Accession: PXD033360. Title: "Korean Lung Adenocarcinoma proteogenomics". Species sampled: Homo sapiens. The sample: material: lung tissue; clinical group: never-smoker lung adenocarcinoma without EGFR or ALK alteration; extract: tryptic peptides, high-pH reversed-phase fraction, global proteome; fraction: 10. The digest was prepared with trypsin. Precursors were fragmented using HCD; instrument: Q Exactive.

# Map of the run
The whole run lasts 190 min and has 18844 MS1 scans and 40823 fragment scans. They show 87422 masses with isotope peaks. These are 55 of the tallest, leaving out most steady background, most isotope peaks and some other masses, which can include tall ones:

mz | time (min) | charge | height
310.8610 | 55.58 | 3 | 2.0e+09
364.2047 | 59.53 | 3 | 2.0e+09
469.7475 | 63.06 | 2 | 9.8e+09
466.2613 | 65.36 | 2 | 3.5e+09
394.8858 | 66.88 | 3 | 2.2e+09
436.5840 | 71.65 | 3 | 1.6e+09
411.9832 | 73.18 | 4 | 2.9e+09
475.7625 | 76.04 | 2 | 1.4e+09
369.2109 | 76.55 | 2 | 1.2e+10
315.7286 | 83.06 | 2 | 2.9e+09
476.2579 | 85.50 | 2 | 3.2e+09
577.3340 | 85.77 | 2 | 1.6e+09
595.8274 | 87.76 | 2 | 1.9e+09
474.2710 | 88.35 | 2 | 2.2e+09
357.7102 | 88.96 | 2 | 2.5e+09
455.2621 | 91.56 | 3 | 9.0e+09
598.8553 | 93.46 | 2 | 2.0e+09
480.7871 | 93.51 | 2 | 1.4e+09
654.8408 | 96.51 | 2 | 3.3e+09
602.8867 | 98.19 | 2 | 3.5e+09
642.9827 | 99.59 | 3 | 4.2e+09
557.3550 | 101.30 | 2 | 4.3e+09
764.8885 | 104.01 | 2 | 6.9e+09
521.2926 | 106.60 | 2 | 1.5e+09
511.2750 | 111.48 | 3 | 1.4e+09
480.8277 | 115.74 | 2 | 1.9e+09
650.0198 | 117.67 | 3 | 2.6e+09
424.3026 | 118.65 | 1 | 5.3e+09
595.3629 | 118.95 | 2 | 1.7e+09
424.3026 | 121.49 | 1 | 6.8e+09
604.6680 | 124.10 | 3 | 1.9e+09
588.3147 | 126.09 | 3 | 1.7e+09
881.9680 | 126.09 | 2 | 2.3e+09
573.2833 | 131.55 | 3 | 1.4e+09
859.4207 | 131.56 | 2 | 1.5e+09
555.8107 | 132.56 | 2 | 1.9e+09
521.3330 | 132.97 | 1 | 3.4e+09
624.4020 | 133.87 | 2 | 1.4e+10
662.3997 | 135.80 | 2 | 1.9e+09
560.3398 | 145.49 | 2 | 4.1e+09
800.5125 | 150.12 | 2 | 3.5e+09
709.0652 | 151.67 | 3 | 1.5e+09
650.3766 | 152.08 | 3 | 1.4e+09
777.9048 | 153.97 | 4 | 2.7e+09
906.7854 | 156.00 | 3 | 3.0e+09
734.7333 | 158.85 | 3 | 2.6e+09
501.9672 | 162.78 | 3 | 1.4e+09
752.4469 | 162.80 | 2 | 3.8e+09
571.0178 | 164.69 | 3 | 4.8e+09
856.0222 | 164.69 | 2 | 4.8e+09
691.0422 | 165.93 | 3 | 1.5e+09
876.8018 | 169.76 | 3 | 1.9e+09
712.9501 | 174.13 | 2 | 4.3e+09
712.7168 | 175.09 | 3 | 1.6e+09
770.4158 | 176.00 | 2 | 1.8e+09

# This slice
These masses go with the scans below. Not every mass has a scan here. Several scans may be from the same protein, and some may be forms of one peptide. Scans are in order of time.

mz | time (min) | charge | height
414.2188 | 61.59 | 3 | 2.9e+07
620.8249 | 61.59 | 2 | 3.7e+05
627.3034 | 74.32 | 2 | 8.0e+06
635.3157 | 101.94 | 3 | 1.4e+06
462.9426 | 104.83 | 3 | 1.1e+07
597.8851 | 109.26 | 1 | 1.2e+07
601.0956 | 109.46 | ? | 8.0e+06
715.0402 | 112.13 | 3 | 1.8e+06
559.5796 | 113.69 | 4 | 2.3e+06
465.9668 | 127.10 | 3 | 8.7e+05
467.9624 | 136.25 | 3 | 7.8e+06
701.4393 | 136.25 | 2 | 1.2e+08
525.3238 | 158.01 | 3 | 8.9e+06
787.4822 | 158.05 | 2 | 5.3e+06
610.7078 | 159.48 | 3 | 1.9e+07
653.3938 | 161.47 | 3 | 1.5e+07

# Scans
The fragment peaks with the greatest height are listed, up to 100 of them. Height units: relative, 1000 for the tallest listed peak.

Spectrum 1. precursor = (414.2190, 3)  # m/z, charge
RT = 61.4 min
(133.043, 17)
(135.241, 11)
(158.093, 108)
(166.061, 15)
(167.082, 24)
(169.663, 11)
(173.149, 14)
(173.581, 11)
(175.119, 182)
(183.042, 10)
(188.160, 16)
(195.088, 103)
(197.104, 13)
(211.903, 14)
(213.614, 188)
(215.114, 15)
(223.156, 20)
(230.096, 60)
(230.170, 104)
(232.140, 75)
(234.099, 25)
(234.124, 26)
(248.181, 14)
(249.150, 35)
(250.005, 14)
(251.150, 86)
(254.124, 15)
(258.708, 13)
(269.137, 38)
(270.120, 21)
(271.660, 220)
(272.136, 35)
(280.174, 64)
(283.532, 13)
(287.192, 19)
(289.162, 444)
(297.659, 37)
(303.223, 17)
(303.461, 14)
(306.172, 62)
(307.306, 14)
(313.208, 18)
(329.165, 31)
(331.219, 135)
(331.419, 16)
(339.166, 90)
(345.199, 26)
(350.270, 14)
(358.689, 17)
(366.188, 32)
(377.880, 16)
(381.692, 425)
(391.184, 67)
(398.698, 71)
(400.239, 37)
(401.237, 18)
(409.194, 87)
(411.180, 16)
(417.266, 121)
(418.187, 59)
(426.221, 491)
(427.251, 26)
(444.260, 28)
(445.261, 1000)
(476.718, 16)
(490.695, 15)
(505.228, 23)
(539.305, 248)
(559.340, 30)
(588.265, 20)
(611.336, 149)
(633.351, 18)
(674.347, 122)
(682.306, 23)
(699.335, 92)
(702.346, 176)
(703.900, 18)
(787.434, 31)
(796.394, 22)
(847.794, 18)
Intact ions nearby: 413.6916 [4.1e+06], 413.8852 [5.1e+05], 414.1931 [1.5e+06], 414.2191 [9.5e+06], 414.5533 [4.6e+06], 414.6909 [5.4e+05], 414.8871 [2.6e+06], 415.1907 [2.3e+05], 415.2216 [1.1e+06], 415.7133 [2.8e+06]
Fragment ions:
ion	m/z
y1	175.12
y2	232.14
y3	289.16
y4	426.22
y4++	213.61
y5	539.31
y6	699.34
y7	796.39
y7++	398.70
b1	331.22
b2	445.26
b4	702.35
y1-NH3	158.09
y2-NH3	215.11
y3-NH3	272.14
y4-NH3	409.19
y6-NH3	682.31
b2-H2O	427.25
a1	303.22
a2	417.27
a4	674.35
HG internal	195.09
LH-CO internal	223.16
LH internal	251.15
C(+57.02)LH internal	411.18
imm. C(cam)	133.04
tag ion	230.17
Leading candidate: (+229.16)-TNPC(+57.02)LHGGR, 99%
From: Coagulation factor XII (F12, P00748)

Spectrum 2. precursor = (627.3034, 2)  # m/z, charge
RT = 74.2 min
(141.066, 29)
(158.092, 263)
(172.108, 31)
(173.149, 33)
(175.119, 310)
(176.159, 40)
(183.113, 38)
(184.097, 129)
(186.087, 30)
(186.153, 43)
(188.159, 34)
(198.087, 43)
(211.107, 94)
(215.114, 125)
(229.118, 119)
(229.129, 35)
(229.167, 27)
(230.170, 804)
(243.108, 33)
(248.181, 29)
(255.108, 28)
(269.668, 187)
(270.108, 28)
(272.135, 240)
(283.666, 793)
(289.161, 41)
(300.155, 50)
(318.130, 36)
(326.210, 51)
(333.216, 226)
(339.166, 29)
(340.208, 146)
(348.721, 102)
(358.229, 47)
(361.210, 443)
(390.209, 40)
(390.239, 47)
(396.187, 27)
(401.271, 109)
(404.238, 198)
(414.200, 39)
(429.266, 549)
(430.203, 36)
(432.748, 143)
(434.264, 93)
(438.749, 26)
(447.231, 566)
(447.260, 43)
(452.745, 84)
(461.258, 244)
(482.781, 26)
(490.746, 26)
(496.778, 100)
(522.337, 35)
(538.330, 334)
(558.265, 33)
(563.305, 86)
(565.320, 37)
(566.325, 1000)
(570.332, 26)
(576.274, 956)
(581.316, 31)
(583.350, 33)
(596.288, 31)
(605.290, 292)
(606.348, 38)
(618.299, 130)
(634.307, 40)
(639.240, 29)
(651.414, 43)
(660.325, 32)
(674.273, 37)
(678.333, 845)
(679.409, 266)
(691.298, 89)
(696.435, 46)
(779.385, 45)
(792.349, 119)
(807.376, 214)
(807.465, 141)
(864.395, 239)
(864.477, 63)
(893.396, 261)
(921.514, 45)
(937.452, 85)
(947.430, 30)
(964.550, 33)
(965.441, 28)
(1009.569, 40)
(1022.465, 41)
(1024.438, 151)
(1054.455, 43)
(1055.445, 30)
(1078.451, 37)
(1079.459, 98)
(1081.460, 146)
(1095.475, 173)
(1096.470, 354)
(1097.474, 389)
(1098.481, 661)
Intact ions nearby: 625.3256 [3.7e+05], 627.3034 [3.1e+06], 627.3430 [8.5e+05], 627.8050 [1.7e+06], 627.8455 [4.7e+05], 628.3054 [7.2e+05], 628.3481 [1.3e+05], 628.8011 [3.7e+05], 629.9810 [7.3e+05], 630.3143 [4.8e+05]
Fragment ions:
ion	m/z
y1	175.12
y3	289.16
y4	390.21
y5	447.23
y6	576.27
y7	691.30
y8	792.35
y9	893.40
b1	361.21
b3	563.31
b4	678.33
b5	807.38
b6	864.40
b7	965.44
b8	1022.47
y1-NH3	158.09
y2-NH3	215.11
y3-NH3	272.14
y5-NH3	430.20
y6-H2O	558.27
y7-NH3	674.27
b4-H2O	660.33
b7-H2O	947.43
a1	333.22
a2	434.26
a5	779.39
a7	937.45
precursor-H2O++	618.30
TTD internal	318.13
tag ion	230.17
Leading candidate: (+229.16)-MTTDEGTGGR, 99%
From: Procollagen C-endopeptidase enhancer 1 (PCOLCE, Q15113)

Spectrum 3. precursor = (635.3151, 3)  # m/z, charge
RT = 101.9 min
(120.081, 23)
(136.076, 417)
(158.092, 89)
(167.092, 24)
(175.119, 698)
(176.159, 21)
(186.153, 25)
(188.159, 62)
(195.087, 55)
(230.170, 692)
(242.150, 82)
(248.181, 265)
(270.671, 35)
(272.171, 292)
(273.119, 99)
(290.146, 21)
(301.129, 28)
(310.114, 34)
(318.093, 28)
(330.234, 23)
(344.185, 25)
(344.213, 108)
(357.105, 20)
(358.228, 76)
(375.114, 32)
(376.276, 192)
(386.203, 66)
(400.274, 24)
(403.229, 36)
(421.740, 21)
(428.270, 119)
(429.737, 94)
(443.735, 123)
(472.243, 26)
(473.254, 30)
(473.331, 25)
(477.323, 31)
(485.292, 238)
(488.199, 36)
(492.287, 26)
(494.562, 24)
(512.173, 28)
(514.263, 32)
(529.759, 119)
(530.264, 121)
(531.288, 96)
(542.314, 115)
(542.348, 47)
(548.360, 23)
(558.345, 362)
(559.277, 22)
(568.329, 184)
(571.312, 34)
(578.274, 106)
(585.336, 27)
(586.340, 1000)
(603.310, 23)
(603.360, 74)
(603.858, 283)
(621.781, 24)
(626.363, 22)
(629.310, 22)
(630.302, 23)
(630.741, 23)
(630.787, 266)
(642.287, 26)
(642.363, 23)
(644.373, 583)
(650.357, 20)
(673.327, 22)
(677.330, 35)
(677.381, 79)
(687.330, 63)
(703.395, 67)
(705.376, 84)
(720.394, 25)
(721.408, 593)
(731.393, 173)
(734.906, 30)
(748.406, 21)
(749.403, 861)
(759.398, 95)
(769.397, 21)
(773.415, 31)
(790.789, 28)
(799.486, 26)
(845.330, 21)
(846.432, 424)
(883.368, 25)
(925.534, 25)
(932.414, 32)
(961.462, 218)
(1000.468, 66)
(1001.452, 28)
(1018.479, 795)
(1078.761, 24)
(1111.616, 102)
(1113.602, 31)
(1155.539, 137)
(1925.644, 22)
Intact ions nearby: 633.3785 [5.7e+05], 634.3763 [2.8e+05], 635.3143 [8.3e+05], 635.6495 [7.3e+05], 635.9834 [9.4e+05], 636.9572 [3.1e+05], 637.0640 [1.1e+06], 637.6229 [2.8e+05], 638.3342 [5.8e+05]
Fragment ions:
ion	m/z
y1	175.12
y2	290.15
y3	403.23
y4	531.29
y5	644.37
y6	759.40
y7	846.43
y8	961.46
y9	1018.48
y10	1155.54
y10++	578.27
b2	428.27
b3	485.29
b4	586.34
b5	749.40
b6++	443.74
b7++	472.24
b8++	529.76
b10++	630.79
b11++	687.33
y1-NH3	158.09
y2-NH3	273.12
y3-NH3	386.20
y4-NH3	514.26
y5-H2O	626.36
y9-H2O	1000.47
y9-NH3	1001.45
b4-H2O	568.33
b5-H2O	731.39
b10-H2O++	621.78
a2	400.27
a4	558.35
a5	721.41
precursor-H2O+++	629.31
HG-CO internal	167.09
HG internal	195.09
LQ internal	242.15
YH internal	301.13
HGD internal	310.11
DSD internal	318.09
GDSD internal	375.11
imm. Y	136.08
tag ion	230.17
b8++ isotope	530.26
Leading candidate: (+229.16)-PTGTYHGDSDLQLDR, 99%
From: Tubulin beta chain (TUBB, P07437)

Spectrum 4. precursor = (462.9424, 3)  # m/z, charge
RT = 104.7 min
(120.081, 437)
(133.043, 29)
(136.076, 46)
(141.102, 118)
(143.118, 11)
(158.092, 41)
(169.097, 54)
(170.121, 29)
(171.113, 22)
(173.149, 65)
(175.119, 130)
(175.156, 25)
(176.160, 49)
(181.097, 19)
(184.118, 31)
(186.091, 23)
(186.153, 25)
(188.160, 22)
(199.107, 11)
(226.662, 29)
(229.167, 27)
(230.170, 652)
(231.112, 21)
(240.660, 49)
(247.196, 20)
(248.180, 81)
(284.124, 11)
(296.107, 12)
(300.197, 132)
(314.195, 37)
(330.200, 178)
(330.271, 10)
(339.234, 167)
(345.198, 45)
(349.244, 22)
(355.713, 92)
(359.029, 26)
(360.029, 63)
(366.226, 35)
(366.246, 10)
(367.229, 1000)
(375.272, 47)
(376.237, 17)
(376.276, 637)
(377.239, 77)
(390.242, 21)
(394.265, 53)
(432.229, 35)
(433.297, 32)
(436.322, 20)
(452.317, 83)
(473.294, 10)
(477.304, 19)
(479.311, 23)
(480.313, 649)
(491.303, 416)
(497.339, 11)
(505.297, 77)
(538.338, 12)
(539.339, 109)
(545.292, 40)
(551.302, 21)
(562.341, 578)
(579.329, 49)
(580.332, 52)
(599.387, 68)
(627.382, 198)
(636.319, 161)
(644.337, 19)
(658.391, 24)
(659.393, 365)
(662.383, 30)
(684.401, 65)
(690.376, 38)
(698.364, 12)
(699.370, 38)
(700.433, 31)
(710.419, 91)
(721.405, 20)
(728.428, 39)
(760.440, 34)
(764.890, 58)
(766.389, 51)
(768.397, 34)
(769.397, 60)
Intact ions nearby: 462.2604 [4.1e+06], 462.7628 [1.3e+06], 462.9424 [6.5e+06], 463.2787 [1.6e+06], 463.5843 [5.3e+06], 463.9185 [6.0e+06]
Fragment ions:
ion	m/z
y1	376.28
y2	491.30
y3	562.34
y4	659.39
y4++	330.20
y5	760.44
b1	367.23
b1++	184.12
b2	480.31
b2++	240.66
b3	627.38
b3++	314.20
b4	728.43
y2-H2O	473.29
b4-H2O	710.42
b4-H2O++	355.71
a1	339.23
a2	452.32
a3	599.39
a4	700.43
PA-CO internal	141.10
PA internal	169.10
TP-CO internal	171.11
TP-H2O internal	181.10
TP internal	199.11
PAD internal	284.12
imm. F	120.08
tag ion	230.17
Leading candidate: (+229.16)-HLFTPADK(+229.16), 99%
From: Exosome complex exonuclease RRP44 (DIS3, Q9Y2L1)

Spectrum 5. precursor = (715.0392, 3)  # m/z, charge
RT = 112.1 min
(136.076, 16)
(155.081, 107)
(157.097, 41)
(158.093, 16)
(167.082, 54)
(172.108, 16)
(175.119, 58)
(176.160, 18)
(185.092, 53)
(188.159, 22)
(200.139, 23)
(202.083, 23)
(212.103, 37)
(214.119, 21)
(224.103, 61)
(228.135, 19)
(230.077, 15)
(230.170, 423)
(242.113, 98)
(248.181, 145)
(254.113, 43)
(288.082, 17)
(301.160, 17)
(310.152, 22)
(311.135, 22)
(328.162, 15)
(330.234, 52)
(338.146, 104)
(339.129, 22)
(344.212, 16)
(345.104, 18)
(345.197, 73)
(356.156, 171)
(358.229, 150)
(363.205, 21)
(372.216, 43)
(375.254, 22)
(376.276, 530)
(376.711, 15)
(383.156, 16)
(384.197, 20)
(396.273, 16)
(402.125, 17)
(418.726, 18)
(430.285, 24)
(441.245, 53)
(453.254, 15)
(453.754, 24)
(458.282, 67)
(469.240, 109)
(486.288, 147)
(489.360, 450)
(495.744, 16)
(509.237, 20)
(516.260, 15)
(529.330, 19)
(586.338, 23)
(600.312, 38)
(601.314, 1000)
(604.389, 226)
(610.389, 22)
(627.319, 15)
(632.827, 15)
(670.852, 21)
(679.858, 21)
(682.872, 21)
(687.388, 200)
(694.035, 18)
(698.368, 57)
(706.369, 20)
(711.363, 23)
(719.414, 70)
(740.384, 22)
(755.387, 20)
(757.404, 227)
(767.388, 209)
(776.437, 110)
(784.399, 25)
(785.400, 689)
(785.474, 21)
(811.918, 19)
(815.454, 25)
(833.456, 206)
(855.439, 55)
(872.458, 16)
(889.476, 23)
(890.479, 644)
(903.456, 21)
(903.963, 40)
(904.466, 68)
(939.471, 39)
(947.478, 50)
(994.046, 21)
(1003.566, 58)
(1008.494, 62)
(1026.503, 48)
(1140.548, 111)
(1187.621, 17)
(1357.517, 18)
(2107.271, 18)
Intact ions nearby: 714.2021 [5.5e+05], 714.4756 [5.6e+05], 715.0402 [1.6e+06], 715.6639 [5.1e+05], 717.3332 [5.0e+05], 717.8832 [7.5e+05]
Fragment ions:
ion	m/z
y1	376.28
y2	489.36
y3	604.39
y4	719.41
y5	776.44
y6	833.46
y7	890.48
y8	1003.57
y12++	679.86
b1	358.23
b2	486.29
b3	601.31
b4	698.37
b5	785.40
b7	939.47
b8	1026.50
b9	1140.55
y6-H2O	815.45
y10-NH3	1187.62
y12-H2O++	670.85
b5-H2O	767.39
b8-H2O	1008.49
a1	330.23
a5	757.40
PG internal	155.08
PS-CO internal	157.10
PS-H2O internal	167.08
PS internal	185.09
NL-CO internal	200.14
SN internal	202.08
SPG-H2O internal	224.10
NL internal	228.14
GGD internal	230.08
SPG internal	242.11
GDD internal	288.08
GGDD internal	345.10
PGSN internal	356.16
PGSNL internal	469.24
tag ion	230.17
Leading candidate: (+229.16)-QQDPSPGSNLGGGDDLK(+229.16), 99%
From: Isoform 2 of Core-binding factor subunit beta (CBFB, Q13951-2)

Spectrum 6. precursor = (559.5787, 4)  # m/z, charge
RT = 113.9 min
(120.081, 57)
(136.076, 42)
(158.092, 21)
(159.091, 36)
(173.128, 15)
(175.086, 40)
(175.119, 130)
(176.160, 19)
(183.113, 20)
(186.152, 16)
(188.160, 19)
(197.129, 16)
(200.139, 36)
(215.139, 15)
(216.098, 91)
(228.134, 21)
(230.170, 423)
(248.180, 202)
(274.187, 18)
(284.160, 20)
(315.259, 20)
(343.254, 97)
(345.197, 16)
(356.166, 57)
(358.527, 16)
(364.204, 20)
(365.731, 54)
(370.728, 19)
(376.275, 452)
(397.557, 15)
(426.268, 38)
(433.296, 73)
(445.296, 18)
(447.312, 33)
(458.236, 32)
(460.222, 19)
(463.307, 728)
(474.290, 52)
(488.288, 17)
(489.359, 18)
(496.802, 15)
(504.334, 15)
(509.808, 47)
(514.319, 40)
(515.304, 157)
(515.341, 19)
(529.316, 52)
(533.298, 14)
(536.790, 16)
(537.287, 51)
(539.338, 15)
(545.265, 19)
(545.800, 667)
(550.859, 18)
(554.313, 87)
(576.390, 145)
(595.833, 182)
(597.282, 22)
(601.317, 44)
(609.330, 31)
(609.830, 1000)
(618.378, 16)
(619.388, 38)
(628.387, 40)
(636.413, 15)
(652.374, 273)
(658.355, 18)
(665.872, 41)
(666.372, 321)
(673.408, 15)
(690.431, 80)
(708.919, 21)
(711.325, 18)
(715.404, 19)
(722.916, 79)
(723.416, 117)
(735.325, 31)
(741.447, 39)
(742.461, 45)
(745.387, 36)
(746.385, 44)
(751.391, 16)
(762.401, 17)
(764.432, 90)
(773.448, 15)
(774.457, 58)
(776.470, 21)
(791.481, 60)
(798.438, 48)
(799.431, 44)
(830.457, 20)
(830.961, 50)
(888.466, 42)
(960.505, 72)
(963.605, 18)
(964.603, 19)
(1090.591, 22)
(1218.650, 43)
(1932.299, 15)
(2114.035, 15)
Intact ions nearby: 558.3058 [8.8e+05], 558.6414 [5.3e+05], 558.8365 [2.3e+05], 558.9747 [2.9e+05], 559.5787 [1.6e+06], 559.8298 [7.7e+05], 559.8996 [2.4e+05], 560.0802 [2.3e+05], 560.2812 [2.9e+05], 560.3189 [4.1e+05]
Fragment ions:
ion	m/z
y1	376.28
y2	463.31
y3	576.39
y4	690.43
y5	791.48
b1	343.25
b3	636.41
b6++	488.29
b7	1090.59
b7++	545.80
b7+++	364.20
b8	1218.65
b8++	609.83
b9++	666.37
b10++	722.92
b12++	830.46
y2-H2O	445.30
y4-NH3	673.41
y5-NH3	774.46
b3-NH3	619.39
b7-H2O++	536.79
b7-NH3++	537.29
b8-NH3++	601.32
b11-H2O++	764.43
a1	315.26
LT-H2O internal	197.13
NL-CO internal	200.14
LT internal	215.14
TN internal	216.10
NL internal	228.13
tag ion	230.17
b10++ isotope	723.42
Leading candidate: (+229.16)-LHRPNQDQILTNLSK(+229.16), 99%
From: Procollagen C-endopeptidase enhancer 1 (PCOLCE, Q15113)

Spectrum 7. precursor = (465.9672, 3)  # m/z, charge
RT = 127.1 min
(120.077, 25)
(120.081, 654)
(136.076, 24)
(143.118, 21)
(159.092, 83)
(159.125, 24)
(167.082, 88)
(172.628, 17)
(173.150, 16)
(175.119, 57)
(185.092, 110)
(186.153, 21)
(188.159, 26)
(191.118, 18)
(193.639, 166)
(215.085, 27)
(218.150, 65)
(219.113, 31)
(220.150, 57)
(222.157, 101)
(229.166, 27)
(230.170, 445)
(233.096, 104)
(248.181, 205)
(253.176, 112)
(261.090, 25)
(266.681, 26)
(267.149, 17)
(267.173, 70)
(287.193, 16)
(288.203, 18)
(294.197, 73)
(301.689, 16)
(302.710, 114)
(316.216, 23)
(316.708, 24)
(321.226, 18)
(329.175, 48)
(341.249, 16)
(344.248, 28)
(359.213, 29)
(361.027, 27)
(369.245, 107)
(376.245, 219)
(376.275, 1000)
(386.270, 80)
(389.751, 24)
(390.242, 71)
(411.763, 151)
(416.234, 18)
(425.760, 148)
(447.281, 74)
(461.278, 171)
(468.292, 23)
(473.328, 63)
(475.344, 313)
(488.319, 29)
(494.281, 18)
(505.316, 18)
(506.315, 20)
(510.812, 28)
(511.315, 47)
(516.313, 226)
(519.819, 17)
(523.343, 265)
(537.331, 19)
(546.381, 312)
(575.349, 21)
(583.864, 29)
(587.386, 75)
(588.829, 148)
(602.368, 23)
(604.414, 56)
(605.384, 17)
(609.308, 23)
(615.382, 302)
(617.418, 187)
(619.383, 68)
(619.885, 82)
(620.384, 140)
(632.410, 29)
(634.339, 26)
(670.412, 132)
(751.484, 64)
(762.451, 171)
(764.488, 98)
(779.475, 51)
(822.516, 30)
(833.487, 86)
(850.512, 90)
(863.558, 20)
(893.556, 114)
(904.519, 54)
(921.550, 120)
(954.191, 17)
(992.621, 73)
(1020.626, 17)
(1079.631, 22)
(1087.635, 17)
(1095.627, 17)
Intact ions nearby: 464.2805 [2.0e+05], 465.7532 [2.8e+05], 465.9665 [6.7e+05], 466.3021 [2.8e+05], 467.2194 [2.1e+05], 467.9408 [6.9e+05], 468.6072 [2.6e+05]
Fragment ions:
ion	m/z
y1	376.28
y2	475.34
y3	546.38
y4	617.42
y5	764.49
y6	863.56
b1	386.27
b1++	193.64
b2++	267.17
b3	632.41
b3++	316.71
b4	779.48
b4++	390.24
b5	850.51
b5++	425.76
b6	921.55
b6++	461.28
b7	1020.63
b7++	510.81
b2-NH3	516.31
b3-NH3	615.38
b4-NH3	762.45
b5-NH3	833.49
b6-NH3	904.52
a3	604.41
a4	751.48
a5	822.52
a6	893.56
a7	992.62
FA-CO internal	191.12
FA internal	219.11
imm. F	120.08
tag ion	230.17
Leading candidate: (+229.16)-RFVFAAVK(+229.16), 99%
From: Guanine nucleotide-binding protein subunit alpha-11 (GNA11, P29992) (or a close relative)

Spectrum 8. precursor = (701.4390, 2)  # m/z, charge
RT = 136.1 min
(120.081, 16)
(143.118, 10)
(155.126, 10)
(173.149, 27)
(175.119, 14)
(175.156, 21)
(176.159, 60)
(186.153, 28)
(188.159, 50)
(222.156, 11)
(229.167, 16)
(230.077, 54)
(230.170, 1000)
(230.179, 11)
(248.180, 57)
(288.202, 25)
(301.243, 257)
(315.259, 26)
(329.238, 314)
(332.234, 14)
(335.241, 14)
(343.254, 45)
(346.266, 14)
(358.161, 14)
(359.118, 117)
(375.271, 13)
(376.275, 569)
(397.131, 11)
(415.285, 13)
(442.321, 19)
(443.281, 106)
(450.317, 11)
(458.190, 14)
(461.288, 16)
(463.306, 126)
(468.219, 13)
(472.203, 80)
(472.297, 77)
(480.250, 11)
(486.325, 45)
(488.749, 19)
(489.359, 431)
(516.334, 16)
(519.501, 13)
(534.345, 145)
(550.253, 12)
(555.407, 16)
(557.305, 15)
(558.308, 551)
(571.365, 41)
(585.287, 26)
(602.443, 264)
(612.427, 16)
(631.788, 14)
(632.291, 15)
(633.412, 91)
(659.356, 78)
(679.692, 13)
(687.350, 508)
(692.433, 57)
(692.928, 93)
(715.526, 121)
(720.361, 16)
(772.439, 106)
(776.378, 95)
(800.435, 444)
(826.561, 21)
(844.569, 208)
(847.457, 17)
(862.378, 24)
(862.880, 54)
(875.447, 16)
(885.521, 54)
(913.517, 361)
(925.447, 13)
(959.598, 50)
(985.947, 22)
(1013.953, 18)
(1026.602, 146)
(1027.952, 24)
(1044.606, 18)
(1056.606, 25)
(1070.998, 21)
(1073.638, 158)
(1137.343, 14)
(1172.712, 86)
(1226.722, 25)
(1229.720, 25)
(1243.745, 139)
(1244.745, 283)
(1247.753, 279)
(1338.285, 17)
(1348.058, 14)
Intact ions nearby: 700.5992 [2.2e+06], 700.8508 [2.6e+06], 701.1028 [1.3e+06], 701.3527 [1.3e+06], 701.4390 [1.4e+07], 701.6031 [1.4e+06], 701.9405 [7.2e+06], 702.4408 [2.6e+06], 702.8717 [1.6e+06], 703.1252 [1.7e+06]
Fragment ions:
ion	m/z
y1	376.28
y2	489.36
y3	602.44
y4	715.53
y5	844.57
y6	959.60
y7	1073.64
b1	329.24
b2	443.28
b3	558.31
b4	687.35
b5	800.44
b6	913.52
b7	1026.60
y5-H2O	826.56
y7-NH3	1056.61
a1	301.24
a2	415.29
a4	659.36
a5	772.44
a6	885.52
precursor-H2O++	692.43
precursor-NH3++	692.93
ND internal	230.08
DEI internal	358.16
NDE internal	359.12
NDEI internal	472.20
tag ion	230.17
Leading candidate: (+229.16)-VNDEIIIK(+229.16), 99%
From: Plastin-1 (PLS1, Q14651)

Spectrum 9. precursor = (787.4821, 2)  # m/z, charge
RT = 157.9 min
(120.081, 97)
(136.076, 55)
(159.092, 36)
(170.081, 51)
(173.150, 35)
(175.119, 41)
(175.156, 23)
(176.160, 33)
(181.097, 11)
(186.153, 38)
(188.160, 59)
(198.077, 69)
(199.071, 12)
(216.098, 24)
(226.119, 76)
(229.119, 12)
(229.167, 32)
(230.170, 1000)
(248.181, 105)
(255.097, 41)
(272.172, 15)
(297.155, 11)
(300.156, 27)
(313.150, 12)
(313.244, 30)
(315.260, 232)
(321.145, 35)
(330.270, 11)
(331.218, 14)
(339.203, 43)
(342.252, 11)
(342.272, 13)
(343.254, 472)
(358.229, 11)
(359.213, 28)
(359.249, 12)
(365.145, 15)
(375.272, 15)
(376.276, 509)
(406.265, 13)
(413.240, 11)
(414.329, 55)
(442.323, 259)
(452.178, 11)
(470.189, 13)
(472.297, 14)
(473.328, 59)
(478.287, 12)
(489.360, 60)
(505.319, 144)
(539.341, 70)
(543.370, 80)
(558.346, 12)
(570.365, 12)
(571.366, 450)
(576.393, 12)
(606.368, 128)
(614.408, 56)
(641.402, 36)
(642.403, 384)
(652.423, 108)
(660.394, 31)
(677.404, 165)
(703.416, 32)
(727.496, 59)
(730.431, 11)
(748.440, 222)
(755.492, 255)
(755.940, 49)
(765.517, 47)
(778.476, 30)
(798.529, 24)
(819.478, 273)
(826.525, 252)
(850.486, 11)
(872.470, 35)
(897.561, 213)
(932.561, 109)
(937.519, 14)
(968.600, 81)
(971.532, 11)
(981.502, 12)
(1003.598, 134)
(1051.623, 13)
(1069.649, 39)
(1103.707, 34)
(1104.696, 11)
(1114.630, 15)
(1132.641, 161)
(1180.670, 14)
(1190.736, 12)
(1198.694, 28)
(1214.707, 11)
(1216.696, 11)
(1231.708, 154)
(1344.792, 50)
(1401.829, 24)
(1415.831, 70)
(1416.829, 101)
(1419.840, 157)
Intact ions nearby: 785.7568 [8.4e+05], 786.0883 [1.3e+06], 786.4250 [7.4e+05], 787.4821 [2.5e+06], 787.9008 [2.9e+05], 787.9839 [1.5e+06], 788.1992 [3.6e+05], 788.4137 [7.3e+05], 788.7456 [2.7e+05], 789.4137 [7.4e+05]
Fragment ions:
ion	m/z
y1	376.28
y2	505.32
y3	606.37
y4	677.40
y5	748.44
y6	819.48
y7	932.56
y8	1003.60
y9	1132.64
y10	1231.71
b1	343.25
b2	442.32
b3	571.37
b4	642.40
b5	755.49
b6	826.53
b7	897.56
b8	968.60
b9	1069.65
b10	1198.69
y1-NH3	359.25
y5-H2O	730.43
y9-H2O	1114.63
b10-H2O	1180.67
a1	315.26
a2	414.33
a3	543.37
a4	614.41
a5	727.50
a6	798.53
precursor-H2O++	778.48
VE internal	229.12
VEA internal	300.16
VEAL internal	413.24
tag ion	230.17
Leading candidate: (+229.16)-LVEALAAATEK(+229.16), 99%
From: Tudor-interacting repair regulator protein (NUDT16L1, Q9BRJ7)

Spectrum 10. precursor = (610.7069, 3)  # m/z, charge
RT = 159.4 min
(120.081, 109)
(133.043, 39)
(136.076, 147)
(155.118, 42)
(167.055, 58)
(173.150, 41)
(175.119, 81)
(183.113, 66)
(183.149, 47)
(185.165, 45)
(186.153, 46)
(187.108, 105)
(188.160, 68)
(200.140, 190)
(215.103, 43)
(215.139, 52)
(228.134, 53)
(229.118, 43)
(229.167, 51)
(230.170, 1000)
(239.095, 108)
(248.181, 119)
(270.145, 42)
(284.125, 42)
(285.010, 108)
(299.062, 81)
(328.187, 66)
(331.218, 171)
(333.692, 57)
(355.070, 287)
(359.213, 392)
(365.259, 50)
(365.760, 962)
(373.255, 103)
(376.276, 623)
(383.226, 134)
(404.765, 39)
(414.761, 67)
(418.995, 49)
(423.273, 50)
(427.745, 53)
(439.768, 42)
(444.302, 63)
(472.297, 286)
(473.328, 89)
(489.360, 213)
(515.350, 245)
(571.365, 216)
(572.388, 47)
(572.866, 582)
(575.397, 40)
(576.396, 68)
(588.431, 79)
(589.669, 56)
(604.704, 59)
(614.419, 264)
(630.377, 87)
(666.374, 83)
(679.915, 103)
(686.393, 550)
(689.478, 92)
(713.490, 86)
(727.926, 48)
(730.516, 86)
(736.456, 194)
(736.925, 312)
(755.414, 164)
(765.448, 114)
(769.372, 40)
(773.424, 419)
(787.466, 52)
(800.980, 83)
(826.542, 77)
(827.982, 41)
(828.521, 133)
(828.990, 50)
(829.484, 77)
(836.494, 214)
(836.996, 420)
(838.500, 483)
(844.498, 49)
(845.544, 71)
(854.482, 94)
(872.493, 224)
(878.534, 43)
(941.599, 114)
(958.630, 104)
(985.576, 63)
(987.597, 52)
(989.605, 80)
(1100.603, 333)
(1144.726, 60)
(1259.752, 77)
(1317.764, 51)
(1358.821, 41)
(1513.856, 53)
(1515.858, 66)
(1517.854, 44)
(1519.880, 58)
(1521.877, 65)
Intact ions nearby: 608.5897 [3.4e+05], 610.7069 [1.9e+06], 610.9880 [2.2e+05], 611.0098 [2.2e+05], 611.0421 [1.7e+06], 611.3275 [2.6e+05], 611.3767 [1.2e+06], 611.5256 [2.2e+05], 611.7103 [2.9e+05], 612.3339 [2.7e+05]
Fragment ions:
ion	m/z
y1	376.28
y4	730.52
y4++	365.76
y5	845.54
y5++	423.27
y6	958.63
y8	1144.73
y8++	572.87
y9	1259.75
y9++	630.38
y10	1358.82
y10++	679.92
y11++	736.46
b1	359.21
b2	472.30
b3	571.37
b4	686.39
b5	773.42
b6	872.49
b7	985.58
b8	1100.60
b11++	727.93
y2-NH3	515.35
y3-NH3	614.42
y4-NH3	713.49
y5-NH3	828.52
y5-NH3++	414.76
y6-NH3	941.60
b5-H2O	755.41
b6-H2O	854.48
a1	331.22
a2	444.30
a6	844.50
precursor-H2O+++	604.70
SV internal	187.11
VD internal	215.10
LD internal	229.12
LVD internal	328.19
tag ion	230.17
Leading candidate: (+229.16)-ELVDSVLDVVRK(+229.16), 99%
From: Tubulin beta chain (TUBB, P07437) (or a close relative)

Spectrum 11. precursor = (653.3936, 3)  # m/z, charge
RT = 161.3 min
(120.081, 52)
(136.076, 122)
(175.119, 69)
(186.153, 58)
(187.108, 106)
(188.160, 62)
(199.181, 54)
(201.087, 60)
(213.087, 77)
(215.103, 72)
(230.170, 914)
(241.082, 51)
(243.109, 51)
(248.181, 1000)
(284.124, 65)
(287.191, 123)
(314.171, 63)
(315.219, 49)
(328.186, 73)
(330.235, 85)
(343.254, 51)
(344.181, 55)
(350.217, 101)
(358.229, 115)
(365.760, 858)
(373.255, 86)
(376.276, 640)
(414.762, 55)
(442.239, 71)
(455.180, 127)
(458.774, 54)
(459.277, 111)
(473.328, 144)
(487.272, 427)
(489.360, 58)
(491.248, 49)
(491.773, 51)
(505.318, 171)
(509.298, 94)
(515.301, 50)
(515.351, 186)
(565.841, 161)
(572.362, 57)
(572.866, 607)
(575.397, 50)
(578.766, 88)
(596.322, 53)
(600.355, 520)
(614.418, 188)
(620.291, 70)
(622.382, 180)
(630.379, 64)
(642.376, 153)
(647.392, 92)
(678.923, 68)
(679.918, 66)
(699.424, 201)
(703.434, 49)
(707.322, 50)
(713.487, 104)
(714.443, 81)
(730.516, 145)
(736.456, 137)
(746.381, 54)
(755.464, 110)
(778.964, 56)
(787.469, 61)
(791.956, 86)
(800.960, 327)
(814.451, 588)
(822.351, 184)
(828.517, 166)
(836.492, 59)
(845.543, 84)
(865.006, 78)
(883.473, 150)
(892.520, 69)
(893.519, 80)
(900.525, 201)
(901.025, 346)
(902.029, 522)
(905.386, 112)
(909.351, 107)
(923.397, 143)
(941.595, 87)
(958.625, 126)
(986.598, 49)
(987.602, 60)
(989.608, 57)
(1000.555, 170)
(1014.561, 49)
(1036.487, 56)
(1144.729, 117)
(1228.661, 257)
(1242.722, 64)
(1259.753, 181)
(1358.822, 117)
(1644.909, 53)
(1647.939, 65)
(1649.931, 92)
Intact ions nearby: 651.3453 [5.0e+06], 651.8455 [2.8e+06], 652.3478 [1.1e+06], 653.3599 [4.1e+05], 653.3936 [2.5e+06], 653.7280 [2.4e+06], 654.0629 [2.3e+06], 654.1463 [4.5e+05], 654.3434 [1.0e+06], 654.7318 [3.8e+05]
Against scan 10, the neutral mass is about 128.06 Da heavier. Recurring here: scan 10's y6, y8, y8++, y9, y9++, y10, y10++ and y11++. Moved by the same mass: scan 10's b1 to 487.27 (b3 here), b2 to 600.36 (b4 here), b3 to 699.42 (b5 here), b4 to 814.45 (b6 here), b6 to 1000.56 (b8 here).
Fragment ions:
ion	m/z
y1	376.28
y4	730.52
y4++	365.76
y5	845.54
y6	958.63
y8	1144.73
y8++	572.87
y9	1259.75
y9++	630.38
y10	1358.82
y10++	679.92
y11++	736.46
y13++	836.49
b1	287.19
b2	358.23
b3	487.27
b4	600.36
b5	699.42
b6	814.45
b8	1000.56
b10	1228.66
b13++	791.96
y2-NH3	515.35
y3-NH3	614.42
y4-NH3	713.49
y5-NH3	828.52
y5-NH3++	414.76
y6-NH3	941.60
y9-NH3	1242.72
b7-H2O	883.47
a2	330.24
a3	459.28
a4	572.36
precursor-H2O+++	647.39
SV internal	187.11
AE internal	201.09
VD internal	215.10
AEL internal	314.17
LVD internal	328.19
tag ion	230.17
Leading candidate: (+229.16)-GAELVDSVLDVVRK(+229.16), 99%
From: Tubulin beta chain (TUBB, P07437) (or a close relative)

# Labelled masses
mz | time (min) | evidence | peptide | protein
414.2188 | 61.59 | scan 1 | (+229.16)-TNPC(+57.02)LHGGR | F12
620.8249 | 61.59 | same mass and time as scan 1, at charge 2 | (+229.16)-TNPC(+57.02)LHGGR | F12
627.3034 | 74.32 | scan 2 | (+229.16)-MTTDEGTGGR | PCOLCE
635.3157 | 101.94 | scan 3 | (+229.16)-PTGTYHGDSDLQLDR | TUBB
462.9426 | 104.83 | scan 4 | (+229.16)-HLFTPADK(+229.16) | DIS3
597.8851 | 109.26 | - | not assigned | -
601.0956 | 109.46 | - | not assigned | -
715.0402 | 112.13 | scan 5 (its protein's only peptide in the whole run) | (+229.16)-QQDPSPGSNLGGGDDLK(+229.16) | CBFB (rests on one peptide)
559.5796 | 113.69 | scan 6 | (+229.16)-LHRPNQDQILTNLSK(+229.16) | PCOLCE
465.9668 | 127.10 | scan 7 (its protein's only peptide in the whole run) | (+229.16)-RFVFAAVK(+229.16) | GNA11 (or a close relative) (rests on one peptide)
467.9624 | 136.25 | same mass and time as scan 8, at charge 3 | (+229.16)-VNDEIIIK(+229.16) | PLS1
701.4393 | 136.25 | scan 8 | (+229.16)-VNDEIIIK(+229.16) | PLS1
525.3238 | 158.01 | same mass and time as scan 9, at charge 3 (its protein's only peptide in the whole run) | (+229.16)-LVEALAAATEK(+229.16) | NUDT16L1 (rests on one peptide)
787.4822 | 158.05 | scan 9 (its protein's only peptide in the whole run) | (+229.16)-LVEALAAATEK(+229.16) | NUDT16L1 (rests on one peptide)
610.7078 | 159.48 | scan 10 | (+229.16)-ELVDSVLDVVRK(+229.16) | TUBB (or a close relative)
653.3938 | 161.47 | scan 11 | (+229.16)-GAELVDSVLDVVRK(+229.16) | TUBB (or a close relative)

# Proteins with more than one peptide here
- Scans 2 and 6: 2 peptides of Procollagen C-endopeptidase enhancer 1 (PCOLCE, Q15113). These scans cover residues 131-140 and 420-434 of its 449 residues.
- Scans 3, 10 and 11: 3 peptides of Tubulin beta chain (TUBB, P07437). These scans cover residues 32-46 and 109-122 of its 444 residues. 2 of the peptides could also come from a close relative.